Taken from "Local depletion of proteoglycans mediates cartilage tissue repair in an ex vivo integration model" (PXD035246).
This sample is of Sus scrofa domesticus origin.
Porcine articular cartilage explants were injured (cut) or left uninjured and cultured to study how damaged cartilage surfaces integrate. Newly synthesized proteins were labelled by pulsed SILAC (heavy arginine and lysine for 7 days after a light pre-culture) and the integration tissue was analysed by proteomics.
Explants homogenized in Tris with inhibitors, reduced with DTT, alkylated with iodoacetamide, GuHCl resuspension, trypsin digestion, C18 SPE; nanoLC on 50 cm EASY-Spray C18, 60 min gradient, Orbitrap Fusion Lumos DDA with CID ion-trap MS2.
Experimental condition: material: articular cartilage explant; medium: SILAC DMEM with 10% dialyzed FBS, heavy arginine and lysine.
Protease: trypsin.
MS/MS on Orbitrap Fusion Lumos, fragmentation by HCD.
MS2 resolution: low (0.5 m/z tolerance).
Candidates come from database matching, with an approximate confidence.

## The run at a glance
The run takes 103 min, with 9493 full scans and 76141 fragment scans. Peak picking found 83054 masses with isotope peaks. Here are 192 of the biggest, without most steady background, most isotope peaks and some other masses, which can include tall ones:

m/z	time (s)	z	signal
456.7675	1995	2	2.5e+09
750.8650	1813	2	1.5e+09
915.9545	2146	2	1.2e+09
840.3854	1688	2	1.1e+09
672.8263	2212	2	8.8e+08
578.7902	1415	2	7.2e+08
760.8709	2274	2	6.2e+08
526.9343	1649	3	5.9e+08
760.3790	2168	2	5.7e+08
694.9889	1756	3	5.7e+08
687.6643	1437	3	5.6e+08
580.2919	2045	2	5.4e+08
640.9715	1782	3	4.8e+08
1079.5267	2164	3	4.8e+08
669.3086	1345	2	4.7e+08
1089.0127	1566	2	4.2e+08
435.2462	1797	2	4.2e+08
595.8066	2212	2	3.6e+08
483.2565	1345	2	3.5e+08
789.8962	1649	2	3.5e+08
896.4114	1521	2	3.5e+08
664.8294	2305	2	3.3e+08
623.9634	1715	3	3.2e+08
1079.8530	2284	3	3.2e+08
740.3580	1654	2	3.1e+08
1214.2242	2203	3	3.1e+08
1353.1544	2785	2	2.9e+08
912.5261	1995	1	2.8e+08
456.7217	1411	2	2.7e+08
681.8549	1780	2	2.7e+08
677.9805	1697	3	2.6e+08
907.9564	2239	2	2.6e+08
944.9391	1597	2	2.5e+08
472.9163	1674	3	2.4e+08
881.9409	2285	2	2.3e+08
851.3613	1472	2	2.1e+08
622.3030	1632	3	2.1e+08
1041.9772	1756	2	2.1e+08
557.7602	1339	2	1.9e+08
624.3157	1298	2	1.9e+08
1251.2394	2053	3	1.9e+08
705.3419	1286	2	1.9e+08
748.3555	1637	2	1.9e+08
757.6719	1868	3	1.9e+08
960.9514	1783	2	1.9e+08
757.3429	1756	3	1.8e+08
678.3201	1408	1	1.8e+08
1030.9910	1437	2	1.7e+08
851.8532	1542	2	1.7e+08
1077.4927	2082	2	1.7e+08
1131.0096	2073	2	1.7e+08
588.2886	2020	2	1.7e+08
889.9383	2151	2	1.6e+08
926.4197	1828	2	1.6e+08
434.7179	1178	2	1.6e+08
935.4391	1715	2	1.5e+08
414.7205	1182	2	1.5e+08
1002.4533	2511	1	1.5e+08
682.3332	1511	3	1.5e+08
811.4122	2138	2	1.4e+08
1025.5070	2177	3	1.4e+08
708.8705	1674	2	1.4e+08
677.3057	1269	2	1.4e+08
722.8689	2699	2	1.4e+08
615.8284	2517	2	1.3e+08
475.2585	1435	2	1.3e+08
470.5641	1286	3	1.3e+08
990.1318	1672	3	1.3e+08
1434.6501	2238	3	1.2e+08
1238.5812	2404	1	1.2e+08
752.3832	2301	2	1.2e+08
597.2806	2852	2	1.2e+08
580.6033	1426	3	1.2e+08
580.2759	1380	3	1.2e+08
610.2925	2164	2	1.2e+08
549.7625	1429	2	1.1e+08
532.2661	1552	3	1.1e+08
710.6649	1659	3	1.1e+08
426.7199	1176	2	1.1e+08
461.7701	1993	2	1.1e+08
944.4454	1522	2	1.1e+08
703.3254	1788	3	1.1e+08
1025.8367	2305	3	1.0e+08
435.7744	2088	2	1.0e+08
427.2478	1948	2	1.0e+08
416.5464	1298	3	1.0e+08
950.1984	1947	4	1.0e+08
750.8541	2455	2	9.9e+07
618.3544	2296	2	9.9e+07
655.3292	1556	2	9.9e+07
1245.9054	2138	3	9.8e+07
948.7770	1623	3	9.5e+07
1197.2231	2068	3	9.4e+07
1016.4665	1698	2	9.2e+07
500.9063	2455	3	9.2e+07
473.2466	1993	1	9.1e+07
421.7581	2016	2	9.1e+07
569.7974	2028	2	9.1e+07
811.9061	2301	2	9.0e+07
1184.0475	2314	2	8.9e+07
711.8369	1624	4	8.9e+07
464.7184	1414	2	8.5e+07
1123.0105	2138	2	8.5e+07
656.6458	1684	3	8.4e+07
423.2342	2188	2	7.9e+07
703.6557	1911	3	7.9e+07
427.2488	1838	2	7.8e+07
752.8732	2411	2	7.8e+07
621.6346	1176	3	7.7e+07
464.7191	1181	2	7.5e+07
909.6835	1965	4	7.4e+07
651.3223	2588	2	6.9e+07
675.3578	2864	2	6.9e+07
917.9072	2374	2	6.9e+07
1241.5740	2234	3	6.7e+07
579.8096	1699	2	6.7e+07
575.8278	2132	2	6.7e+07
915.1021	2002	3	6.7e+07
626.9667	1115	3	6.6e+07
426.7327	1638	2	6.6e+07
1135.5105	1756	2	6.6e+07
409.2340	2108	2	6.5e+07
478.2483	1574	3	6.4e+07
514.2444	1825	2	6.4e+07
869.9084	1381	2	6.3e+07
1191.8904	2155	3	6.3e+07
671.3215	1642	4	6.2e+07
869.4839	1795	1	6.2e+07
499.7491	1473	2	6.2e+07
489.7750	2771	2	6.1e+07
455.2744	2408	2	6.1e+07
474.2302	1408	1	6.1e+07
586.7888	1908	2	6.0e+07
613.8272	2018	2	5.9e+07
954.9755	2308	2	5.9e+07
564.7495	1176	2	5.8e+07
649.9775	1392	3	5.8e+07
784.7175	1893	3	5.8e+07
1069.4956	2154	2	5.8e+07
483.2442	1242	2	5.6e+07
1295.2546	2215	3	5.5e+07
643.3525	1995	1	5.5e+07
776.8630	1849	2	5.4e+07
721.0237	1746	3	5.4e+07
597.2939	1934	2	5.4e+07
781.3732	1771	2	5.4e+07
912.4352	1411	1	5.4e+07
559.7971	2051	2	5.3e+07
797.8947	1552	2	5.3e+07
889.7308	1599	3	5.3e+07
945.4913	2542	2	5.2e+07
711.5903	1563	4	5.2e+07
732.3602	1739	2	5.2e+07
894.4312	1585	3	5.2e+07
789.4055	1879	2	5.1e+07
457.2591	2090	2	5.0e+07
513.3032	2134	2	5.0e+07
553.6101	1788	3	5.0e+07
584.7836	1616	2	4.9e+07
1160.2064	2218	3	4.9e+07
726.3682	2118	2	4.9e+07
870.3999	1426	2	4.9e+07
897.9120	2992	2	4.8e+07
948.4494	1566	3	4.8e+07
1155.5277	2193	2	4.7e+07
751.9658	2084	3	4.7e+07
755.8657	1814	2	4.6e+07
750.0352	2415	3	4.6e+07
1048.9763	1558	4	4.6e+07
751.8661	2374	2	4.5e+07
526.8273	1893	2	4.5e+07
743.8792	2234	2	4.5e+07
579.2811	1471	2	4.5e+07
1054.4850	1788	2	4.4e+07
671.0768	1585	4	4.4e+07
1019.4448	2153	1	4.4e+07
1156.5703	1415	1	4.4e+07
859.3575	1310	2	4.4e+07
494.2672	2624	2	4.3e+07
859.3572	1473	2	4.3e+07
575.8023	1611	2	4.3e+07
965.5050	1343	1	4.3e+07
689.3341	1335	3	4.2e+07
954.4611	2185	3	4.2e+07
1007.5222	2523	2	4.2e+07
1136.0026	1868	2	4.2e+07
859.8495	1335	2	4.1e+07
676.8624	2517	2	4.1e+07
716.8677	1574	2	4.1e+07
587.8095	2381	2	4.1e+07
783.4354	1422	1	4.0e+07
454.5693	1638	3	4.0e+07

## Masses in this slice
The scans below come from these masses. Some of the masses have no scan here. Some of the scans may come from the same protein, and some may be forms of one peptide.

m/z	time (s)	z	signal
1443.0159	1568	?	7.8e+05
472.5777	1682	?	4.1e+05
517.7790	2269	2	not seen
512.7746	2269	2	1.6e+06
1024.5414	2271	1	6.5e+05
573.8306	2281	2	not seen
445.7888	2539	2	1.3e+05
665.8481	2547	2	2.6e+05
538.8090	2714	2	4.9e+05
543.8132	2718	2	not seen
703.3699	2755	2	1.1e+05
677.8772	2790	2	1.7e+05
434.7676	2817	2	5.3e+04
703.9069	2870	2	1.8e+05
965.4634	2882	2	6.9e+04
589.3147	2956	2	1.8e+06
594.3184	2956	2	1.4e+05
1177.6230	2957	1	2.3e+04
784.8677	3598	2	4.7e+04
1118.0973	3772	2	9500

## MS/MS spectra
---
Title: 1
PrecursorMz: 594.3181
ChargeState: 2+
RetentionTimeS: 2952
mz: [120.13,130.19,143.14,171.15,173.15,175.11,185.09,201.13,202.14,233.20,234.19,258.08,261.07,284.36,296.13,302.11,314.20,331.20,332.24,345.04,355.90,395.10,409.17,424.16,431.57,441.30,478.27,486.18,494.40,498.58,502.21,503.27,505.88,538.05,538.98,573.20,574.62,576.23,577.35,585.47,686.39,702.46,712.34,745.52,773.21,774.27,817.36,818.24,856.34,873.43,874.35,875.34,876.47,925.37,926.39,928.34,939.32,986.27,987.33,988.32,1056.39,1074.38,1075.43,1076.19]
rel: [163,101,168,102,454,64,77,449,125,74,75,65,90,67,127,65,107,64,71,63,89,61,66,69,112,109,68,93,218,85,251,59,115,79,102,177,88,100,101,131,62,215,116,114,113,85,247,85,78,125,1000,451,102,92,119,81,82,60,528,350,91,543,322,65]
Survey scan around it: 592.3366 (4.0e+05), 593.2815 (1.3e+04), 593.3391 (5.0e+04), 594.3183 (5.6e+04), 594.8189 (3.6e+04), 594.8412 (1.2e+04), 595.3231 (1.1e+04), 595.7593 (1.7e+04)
First choice: ISLGDEAAVFR(+10), 0.99
Interpreted peaks: {"Imm-F": 120.13, "a2": 173.15, "y1": 185.09, "b2": 201.13, "b3-18": 296.13, "b3": 314.20, "y2": 332.24, "y7(2+)": 409.17, "b5": 486.18, "y9(2+)": 494.40, "y4": 502.21, "y4 M+1": 503.27, "y10(2+)": 538.05, "y5": 573.20, "precursor-18(2+)": 585.47, "b7": 686.39, "y6": 702.46, "y7": 817.36, "y7 M+1": 818.24, "y8": 874.35, "y8 M+1": 875.34, "y9": 987.33, "y9 M+1": 988.32, "y10-18": 1056.39, "y10": 1074.38, "y10 M+1": 1075.43}

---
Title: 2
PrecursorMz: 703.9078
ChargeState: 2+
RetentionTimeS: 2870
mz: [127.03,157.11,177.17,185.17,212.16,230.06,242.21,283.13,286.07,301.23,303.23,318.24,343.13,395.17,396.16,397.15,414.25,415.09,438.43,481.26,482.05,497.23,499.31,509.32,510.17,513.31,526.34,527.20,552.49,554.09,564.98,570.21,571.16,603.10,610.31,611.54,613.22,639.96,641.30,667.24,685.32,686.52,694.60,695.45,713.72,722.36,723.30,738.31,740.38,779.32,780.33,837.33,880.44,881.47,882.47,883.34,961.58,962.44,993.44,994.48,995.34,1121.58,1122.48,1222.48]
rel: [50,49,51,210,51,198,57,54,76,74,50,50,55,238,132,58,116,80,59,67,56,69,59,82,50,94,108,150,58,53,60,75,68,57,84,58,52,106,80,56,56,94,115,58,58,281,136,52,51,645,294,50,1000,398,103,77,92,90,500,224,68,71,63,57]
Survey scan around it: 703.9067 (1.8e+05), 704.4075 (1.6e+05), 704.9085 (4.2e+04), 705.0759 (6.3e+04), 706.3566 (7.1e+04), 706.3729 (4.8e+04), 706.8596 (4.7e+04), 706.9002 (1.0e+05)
First choice: LATQLTGPVMPIR(+10), 0.99
Interpreted peaks: {"a2": 157.11, "y1 or b2": 185.17, "b3": 286.07, "y3": 395.17, "b4": 414.25, "y9(2+)": 497.23, "a5": 499.31, "b5-18 or y4-17": 509.32, "y4": 526.34, "b5": 527.20, "b6-18": 610.31, "b7-18": 667.24, "b7": 685.32, "y6": 722.36, "y6 M+1": 723.30, "y7": 779.32, "y7 M+1": 780.33, "y8": 880.44, "y9": 993.44, "y10": 1121.58, "y10 M+1": 1122.48}

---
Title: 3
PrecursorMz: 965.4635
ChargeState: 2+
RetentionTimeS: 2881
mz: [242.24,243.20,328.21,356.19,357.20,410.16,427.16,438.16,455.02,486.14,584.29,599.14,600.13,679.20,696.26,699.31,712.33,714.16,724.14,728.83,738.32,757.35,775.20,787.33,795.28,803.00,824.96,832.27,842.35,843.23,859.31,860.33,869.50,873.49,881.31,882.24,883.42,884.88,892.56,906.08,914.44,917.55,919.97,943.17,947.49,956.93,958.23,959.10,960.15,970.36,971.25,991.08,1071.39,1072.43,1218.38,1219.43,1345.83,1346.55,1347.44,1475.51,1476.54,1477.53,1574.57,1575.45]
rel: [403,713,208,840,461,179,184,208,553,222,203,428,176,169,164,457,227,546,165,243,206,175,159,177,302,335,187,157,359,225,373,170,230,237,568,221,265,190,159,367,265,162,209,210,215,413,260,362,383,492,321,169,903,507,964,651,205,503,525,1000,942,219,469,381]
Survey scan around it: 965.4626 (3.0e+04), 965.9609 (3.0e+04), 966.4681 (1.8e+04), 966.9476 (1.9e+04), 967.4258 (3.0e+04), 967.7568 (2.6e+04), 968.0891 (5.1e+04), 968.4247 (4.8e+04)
First choice: GGQLVEQFTQQDLEDGR(+10), 0.99
Interpreted peaks: {"y2": 242.24, "b3": 243.20, "a4": 328.21, "b4": 356.19, "a5": 427.16, "b5-17": 438.16, "b5": 455.02, "y4": 486.14, "b6": 584.29, "y5": 599.14, "y5 M+1": 600.13, "y6-18": 696.26, "b7": 712.33, "y6": 714.16, "y12(2+)": 738.32, "y7": 842.35, "y7 M+1": 843.23, "b8": 859.31, "b8 M+1": 860.33, "b9": 960.15, "y8": 970.36, "y8 M+1": 971.25, "y9": 1071.39, "y9 M+1": 1072.43, "y10": 1218.38, "y10 M+1": 1219.43, "y11": 1346.55, "y11 M+1": 1347.44, "y12": 1475.51, "y12 M+1": 1476.54, "y13": 1574.57, "y13 M+1": 1575.45}

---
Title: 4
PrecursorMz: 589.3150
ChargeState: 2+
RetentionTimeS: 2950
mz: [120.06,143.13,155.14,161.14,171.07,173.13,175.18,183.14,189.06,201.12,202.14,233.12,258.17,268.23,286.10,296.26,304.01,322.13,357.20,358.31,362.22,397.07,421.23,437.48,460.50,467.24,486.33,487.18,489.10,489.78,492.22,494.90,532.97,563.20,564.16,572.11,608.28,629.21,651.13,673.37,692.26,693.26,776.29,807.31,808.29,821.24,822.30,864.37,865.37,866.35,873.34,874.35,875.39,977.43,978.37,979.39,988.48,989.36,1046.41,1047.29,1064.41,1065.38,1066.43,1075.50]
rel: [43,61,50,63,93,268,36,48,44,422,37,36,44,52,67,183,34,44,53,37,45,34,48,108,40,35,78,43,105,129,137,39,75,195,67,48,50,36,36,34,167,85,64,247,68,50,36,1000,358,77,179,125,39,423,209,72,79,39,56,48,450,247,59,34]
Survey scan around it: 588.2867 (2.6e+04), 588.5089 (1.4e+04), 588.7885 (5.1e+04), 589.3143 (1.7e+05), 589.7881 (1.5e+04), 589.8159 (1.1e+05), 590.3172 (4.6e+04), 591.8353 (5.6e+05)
Compared with scan 1, this peptide measures about 10.01 Da lighter. The peaks in common include that scan's b2 and b5. Shifted by that mass: scan 1's y1 to 175.18, y2 to 322.13, y4 to 492.22, y5 to 563.20, y6 to 692.26.
First choice: ISLGDEAAVFR, 0.99
Interpreted peaks: {"Imm-F": 120.06, "a2": 173.13, "y1": 175.18, "b2-18": 183.14, "b2": 201.12, "a3": 286.10, "b3-18": 296.26, "y2-18": 304.01, "y2": 322.13, "y3": 421.23, "b5": 486.33, "y9(2+)": 489.10, "y4": 492.22, "y5": 563.20, "y5 M+1": 564.16, "y6": 692.26, "y6 M+1": 693.26, "y7": 807.31, "y7 M+1": 808.29, "y8": 864.37, "y8 M+1": 865.37, "y9": 977.43, "y9 M+1": 978.37, "y10-18": 1046.41, "y10": 1064.41, "y10 M+1": 1065.38}

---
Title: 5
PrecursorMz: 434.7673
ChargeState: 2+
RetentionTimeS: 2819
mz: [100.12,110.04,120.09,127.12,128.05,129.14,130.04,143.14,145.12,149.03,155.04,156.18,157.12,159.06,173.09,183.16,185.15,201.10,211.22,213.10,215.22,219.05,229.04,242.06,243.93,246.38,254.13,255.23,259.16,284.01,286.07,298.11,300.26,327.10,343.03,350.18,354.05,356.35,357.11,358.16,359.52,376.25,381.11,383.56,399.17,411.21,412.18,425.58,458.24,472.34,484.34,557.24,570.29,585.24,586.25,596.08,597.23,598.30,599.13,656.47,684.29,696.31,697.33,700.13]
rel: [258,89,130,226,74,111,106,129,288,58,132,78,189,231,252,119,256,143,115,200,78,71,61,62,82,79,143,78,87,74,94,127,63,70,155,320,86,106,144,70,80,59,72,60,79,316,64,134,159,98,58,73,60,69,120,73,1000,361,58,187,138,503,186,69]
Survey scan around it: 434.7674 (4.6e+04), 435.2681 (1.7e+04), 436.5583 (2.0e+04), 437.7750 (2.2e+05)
First choice: ATVWLLR(+10), 0.99
Interpreted peaks: {"a2": 145.12, "b2-18": 155.04, "Imm-W": 159.06, "b2": 173.09, "y1": 185.15, "b3-18": 254.13, "y2": 298.11, "y6(2+)": 399.17, "y3": 411.21, "y3 M+1": 412.18, "precursor-18(2+)": 425.58, "b4": 458.24, "y4": 597.23, "y4 M+1": 598.30, "b6": 684.29, "y5": 696.31, "y5 M+1": 697.33}

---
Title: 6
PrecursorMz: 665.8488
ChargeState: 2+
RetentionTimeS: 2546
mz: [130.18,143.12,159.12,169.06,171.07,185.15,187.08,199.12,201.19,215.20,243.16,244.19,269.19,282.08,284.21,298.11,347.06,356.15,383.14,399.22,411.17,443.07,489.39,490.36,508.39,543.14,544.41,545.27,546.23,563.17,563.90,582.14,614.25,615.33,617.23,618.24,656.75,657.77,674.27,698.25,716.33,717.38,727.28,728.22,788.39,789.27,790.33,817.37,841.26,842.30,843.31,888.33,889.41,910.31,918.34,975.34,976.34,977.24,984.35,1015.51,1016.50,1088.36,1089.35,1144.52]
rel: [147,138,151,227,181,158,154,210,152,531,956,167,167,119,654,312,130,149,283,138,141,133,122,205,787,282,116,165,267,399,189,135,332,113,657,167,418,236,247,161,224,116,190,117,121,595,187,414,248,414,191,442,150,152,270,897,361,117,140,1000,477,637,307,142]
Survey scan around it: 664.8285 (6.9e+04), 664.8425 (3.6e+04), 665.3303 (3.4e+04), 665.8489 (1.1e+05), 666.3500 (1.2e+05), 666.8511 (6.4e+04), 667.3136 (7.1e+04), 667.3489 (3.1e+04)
First choice: LEISVDQYPTR(+10), 0.99
Interpreted peaks: {"y1": 185.15, "a2": 215.20, "b2": 243.16, "b3": 356.15, "y3": 383.14, "b4": 443.07, "y4": 546.23, "precursor-18(2+)": 656.75, "y5": 674.27, "y6": 789.27, "y6 M+1": 790.33, "y7": 888.33, "y7 M+1": 889.41, "y8": 975.34, "y8 M+1": 976.34, "y9": 1088.36, "y9 M+1": 1089.35}

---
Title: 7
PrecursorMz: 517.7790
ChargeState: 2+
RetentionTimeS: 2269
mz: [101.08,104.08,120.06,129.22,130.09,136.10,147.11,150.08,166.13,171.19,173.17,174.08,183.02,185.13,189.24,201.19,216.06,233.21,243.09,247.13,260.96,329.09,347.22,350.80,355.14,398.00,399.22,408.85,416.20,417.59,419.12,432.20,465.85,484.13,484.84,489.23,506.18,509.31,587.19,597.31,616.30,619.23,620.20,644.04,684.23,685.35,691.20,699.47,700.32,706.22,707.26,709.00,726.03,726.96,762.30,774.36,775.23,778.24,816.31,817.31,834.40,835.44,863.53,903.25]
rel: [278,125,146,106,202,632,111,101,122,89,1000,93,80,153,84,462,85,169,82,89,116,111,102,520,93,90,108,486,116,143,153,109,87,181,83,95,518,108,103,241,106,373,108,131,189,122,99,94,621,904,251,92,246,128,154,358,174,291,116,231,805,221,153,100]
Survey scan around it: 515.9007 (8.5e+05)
First choice: SLQSISSFR(+10), 0.99
Interpreted peaks: {"Imm-F": 120.06, "a2": 173.17, "b2-18": 183.02, "y1": 185.13, "b2": 201.19, "b3": 329.09, "b4": 416.20, "y3": 419.12, "y4": 506.18, "b6": 616.30, "y5": 619.23, "y5 M+1": 620.20, "y6": 706.22, "y6 M+1": 707.26, "y7-18": 816.31, "y7-17": 817.31, "y7": 834.40, "y7 M+1": 835.44}

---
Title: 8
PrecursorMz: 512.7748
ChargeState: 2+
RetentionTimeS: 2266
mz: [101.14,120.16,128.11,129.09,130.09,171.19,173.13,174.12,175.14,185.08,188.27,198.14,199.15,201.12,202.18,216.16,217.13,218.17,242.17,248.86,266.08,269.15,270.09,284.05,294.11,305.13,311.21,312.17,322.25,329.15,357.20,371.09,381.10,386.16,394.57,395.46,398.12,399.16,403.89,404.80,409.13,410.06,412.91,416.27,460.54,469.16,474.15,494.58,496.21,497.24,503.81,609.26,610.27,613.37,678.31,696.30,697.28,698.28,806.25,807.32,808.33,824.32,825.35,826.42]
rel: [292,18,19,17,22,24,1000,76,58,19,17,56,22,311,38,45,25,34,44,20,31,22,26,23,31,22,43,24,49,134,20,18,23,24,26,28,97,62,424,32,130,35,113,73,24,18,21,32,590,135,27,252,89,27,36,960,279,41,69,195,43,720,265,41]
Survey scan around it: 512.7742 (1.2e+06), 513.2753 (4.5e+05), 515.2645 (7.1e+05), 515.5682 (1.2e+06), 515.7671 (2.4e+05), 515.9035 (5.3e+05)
Compared with scan 7, this peptide measures about 10.01 Da lighter. Recurring here: that scan's b2, b3 and b4. Moved by the same mass: that scan's y3 to 409.13, y4 to 496.21, y5 to 609.26, y6 to 696.30, y7 to 824.32.
First choice: SLQSISSFR, 0.99
Interpreted peaks: {"a2": 173.13, "b2": 201.12, "b3-18": 311.21, "y2": 322.25, "b3": 329.15, "b4-18": 398.12, "y7-18(2+)": 403.89, "y3": 409.13, "y3 M+1": 410.06, "y7(2+)": 412.91, "b4": 416.27, "y4": 496.21, "y4 M+1": 497.24, "precursor-18(2+)": 503.81, "y5": 609.26, "y5 M+1": 610.27, "y6-18": 678.31, "y6": 696.30, "y6 M+1": 697.28, "y7-17": 807.32, "y7-17 M+1": 808.33, "y7": 824.32, "y7 M+1": 825.35}

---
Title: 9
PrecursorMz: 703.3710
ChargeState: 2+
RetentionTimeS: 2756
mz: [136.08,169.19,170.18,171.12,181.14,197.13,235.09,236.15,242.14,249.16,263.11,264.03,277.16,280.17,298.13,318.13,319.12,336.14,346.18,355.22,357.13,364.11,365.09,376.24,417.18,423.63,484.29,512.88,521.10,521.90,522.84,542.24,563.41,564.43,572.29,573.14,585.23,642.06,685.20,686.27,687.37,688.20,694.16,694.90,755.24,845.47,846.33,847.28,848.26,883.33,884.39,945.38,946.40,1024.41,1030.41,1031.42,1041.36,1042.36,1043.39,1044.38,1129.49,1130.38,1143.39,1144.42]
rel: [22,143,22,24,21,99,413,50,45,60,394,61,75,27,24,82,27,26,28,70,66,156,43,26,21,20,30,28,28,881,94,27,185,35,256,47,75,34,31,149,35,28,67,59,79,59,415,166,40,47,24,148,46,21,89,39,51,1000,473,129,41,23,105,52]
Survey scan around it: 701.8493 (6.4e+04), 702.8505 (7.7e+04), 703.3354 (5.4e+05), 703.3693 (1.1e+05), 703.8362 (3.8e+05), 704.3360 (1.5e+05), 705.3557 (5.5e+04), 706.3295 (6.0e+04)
First choice: not identified

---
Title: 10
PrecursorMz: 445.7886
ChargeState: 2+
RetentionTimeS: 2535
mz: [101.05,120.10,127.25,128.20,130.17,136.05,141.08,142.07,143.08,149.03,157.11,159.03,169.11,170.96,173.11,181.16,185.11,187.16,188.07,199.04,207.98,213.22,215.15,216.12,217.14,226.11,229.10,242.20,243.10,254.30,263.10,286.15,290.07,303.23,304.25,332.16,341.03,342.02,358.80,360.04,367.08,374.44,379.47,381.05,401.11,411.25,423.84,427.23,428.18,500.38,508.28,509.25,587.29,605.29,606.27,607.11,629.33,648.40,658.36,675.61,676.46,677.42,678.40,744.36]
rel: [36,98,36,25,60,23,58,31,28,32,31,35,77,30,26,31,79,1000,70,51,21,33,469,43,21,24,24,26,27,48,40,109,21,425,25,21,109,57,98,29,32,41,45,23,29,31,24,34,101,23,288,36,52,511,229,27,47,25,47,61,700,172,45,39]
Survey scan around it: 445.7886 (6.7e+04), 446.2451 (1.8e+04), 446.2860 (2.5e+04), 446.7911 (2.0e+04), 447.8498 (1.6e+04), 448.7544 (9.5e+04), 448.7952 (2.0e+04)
First choice: TLAPPLLR(+10), 0.98
Interpreted peaks: {"y1": 185.11, "a2": 187.16, "b2": 215.15, "b3": 286.15, "y5(2+)": 303.23, "y3": 411.25, "y4": 508.28, "y4 M+1": 509.25, "y5": 605.29, "y5 M+1": 606.27, "y6": 676.46, "y6 M+1": 677.42}

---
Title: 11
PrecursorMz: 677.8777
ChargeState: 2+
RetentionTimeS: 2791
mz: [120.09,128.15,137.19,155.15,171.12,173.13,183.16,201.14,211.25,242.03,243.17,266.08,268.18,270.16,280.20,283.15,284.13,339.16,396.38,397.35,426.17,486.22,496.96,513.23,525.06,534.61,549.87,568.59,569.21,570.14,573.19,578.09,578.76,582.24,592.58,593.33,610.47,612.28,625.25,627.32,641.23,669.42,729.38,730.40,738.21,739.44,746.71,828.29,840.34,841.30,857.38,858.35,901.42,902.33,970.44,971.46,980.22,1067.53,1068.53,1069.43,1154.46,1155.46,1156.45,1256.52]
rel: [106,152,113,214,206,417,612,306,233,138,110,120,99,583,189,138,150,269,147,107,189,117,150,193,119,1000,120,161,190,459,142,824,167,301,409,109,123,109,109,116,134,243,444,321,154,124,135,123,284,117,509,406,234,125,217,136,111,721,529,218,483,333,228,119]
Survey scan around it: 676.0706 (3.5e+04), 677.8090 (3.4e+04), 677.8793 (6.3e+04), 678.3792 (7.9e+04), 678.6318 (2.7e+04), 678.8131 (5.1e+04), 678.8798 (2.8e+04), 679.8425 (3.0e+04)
First choice: VTSPLQFGELQK(+8), 0.99
Interpreted peaks: {"Imm-F": 120.09, "y1": 155.15, "a2": 173.13, "b2": 201.14, "y2-17": 266.08, "b3-18": 270.16, "y2": 283.15, "y9(2+)": 534.61, "y10(2+)": 578.09, "y5": 582.24, "y6": 729.38, "y7-17": 840.34, "y7-17 M+1": 841.30, "y7": 857.38, "y8": 970.44, "y8 M+1": 971.46, "y9": 1067.53, "y9 M+1": 1068.53, "y10": 1154.46, "y10 M+1": 1155.46}

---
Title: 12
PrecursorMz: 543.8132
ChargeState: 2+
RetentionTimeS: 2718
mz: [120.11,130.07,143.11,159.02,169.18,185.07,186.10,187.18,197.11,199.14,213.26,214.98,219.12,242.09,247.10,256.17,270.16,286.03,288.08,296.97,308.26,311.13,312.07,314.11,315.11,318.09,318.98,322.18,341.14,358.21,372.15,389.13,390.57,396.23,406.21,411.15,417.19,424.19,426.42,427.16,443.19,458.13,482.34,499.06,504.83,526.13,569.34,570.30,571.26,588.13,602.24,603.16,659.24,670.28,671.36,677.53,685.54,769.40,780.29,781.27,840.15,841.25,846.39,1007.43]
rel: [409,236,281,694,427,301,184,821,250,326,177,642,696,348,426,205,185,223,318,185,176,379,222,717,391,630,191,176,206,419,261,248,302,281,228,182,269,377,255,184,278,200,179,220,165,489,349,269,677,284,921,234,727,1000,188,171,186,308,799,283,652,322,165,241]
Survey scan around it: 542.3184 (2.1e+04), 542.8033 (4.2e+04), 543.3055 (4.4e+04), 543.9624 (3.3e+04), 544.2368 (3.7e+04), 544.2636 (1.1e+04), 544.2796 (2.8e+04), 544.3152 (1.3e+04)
First choice: VFAVVITDGR(+10), 0.99
Interpreted peaks: {"Imm-F": 120.11, "y1": 185.07, "a2": 219.12, "y2": 242.09, "b2": 247.10, "y5(2+)": 286.03, "b3": 318.09, "a4": 389.13, "b4": 417.19, "y4": 458.13, "y5": 571.26, "y6": 670.28, "y6 M+1": 671.36, "y7": 769.40}

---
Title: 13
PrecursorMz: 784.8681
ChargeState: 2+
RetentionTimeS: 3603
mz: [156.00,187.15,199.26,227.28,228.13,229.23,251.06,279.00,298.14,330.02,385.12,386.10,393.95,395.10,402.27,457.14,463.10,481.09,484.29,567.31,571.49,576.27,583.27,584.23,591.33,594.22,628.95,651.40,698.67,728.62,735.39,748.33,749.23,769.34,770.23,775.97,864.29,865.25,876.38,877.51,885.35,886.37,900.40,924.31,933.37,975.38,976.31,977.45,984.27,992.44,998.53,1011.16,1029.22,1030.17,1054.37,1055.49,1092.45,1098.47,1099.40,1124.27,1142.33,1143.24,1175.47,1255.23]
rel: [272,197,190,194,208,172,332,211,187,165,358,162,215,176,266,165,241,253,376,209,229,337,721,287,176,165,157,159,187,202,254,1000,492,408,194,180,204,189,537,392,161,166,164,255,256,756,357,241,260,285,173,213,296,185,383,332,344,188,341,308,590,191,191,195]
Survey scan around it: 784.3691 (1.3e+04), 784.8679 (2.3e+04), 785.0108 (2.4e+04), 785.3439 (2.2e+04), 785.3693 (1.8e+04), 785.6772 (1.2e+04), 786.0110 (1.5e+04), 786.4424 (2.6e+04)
First choice: DYDSLVQPGFFDR(+10), 0.99
Interpreted peaks: {"a2": 251.06, "b2": 279.00, "b3": 393.95, "b4-18": 463.10, "b4": 481.09, "b5-18 or y4-18": 576.27, "b5 or y4": 594.22, "y5": 651.40, "y6": 748.33, "y6 M+1": 749.23, "precursor-18(2+)": 775.97, "y7": 876.38, "b8-18": 900.40, "y8 or b9": 975.38, "y10": 1175.47}

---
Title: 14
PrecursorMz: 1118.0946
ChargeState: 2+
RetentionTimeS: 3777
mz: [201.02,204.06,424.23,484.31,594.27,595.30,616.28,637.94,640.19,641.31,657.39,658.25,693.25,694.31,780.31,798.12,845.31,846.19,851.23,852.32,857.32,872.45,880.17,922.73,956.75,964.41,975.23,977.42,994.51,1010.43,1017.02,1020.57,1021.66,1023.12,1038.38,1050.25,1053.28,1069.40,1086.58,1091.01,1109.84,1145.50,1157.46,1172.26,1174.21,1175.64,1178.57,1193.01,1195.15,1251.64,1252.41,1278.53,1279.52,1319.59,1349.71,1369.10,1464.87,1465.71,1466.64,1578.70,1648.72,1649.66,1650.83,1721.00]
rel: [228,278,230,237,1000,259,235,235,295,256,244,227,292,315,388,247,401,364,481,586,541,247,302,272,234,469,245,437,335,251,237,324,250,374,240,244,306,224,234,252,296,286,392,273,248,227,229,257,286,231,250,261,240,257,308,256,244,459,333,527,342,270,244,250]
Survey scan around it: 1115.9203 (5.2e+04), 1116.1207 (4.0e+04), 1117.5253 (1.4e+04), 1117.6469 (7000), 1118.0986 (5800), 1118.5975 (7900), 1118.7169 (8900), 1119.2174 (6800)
First choice: AEITTAALDASNLLASVPSPQR(+10), 0.99
Interpreted peaks: {"b2": 201.02, "y5": 594.27, "y5 M+1": 595.30, "b7-18": 640.19, "y6": 693.25, "y7": 780.31, "y8": 851.23, "y9": 964.41, "y12": 1278.53, "y12 M+1": 1279.52, "y13": 1349.71, "y14": 1464.87, "y16": 1648.72, "y16 M+1": 1649.66}

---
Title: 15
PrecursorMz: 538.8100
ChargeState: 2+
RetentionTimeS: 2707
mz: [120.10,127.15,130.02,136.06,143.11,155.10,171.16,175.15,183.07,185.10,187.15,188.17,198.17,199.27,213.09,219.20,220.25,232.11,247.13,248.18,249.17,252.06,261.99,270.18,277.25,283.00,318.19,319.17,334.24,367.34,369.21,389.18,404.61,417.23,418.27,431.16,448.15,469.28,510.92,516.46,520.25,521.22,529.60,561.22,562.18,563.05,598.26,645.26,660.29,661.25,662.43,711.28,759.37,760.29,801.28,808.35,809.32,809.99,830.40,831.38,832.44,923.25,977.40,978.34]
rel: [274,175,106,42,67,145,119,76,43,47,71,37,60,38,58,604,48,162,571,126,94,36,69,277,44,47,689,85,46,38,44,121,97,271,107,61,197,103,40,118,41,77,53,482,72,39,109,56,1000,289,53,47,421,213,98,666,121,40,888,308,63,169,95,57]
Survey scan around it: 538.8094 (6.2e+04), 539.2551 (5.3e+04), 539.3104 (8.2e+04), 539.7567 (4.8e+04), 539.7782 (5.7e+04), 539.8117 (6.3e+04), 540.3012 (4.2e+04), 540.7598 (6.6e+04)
Compared with scan 12, this peptide measures about 10.01 Da lighter. The peaks in common include scan 12's b2, b3 and b4. Moved by the same mass: that scan's y1 to 175.15, y2 to 232.11, y4 to 448.15, y5 to 561.22, y6 to 660.29.
First choice: VFAVVITDGR, 0.99
Interpreted peaks: {"Imm-F": 120.10, "y1": 175.15, "a2": 219.20, "y2": 232.11, "b2": 247.13, "b3": 318.19, "a4": 389.18, "b4": 417.23, "b4 M+1": 418.27, "y4-17": 431.16, "y4": 448.15, "y5": 561.22, "y5 M+1": 562.18, "y6": 660.29, "y6 M+1": 661.25, "y7": 759.37, "y7 M+1": 760.29, "y8": 830.40, "y8 M+1": 831.38, "y9": 977.40, "y9 M+1": 978.34}

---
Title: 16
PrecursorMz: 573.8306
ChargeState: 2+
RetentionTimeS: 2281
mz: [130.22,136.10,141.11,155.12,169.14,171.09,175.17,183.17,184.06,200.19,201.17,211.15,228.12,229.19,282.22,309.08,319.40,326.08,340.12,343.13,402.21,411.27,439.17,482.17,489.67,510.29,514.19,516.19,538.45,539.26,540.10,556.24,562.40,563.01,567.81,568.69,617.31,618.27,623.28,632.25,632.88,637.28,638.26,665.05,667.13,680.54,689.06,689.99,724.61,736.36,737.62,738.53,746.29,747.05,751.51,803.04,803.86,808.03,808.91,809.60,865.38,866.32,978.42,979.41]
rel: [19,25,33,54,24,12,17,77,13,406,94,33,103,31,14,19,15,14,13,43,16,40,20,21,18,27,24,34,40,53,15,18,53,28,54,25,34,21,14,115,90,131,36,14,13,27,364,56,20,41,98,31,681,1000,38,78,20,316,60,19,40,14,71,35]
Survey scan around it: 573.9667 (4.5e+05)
First choice: APLEVPQAVGR(+10), 0.35
Interpreted peaks: {"a2": 141.11, "b2": 169.14, "b4": 411.27, "b5": 510.29, "y6": 637.28, "y6 M+1": 638.26, "y7": 736.36, "y8": 865.38, "y8 M+1": 866.32, "y9": 978.42, "y9 M+1": 979.41}

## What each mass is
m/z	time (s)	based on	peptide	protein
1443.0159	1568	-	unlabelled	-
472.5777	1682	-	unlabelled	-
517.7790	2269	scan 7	SLQSISSFR(+10)	Collagen alpha-2(VI) chain (A0A480W6C8)
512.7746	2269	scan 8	SLQSISSFR	Collagen alpha-2(VI) chain (A0A480W6C8)
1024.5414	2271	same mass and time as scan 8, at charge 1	SLQSISSFR	Collagen alpha-2(VI) chain (A0A480W6C8)
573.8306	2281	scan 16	APLEVPQAVGR(+10) (only a guess)	CSPG4, if the peptide is right
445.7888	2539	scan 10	TLAPPLLR(+10)	CSPG4
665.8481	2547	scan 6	LEISVDQYPTR(+10)	CSPG4
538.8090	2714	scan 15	VFAVVITDGR	Collagen alpha-2(VI) chain (A0A480W6C8)
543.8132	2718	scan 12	VFAVVITDGR(+10)	Collagen alpha-2(VI) chain (A0A480W6C8)
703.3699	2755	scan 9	unlabelled	-
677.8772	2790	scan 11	VTSPLQFGELQK(+8)	CSPG4
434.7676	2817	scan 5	ATVWLLR(+10)	CSPG4
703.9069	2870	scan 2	LATQLTGPVMPIR(+10)	60S ribosomal protein L13 (A0A8D0RLQ4)
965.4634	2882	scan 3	GGQLVEQFTQQDLEDGR(+10)	CSPG4
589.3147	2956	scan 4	ISLGDEAAVFR	Collagen alpha-2(VI) chain (A0A480W6C8)
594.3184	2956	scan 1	ISLGDEAAVFR(+10)	Collagen alpha-2(VI) chain (A0A480W6C8)
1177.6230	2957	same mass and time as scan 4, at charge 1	ISLGDEAAVFR	Collagen alpha-2(VI) chain (A0A480W6C8)
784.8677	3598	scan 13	DYDSLVQPGFFDR(+10)	Collagen alpha-2(VI) chain (A0A480W6C8)
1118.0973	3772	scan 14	AEITTAALDASNLLASVPSPQR(+10)	CSPG4

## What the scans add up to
- Scans 1, 4, 7, 8, 12, 13 and 15: 4 peptides of Collagen alpha-2(VI) chain (A0A480W6C8). These scans cover residues 129-137, 733-742, 996-1006 and 1009-1021 of its 1027 residues.
- Scans 3, 5, 6, 10, 11 and 14: 6 peptides of Laminin G domain-containing protein (CSPG4, A0A8D1YA48). These scans cover residues 331-341, 735-746, 814-820, 1406-1413, 1753-1774 and 2138-2154 of its 2354 residues. Scan 16 may belong here too.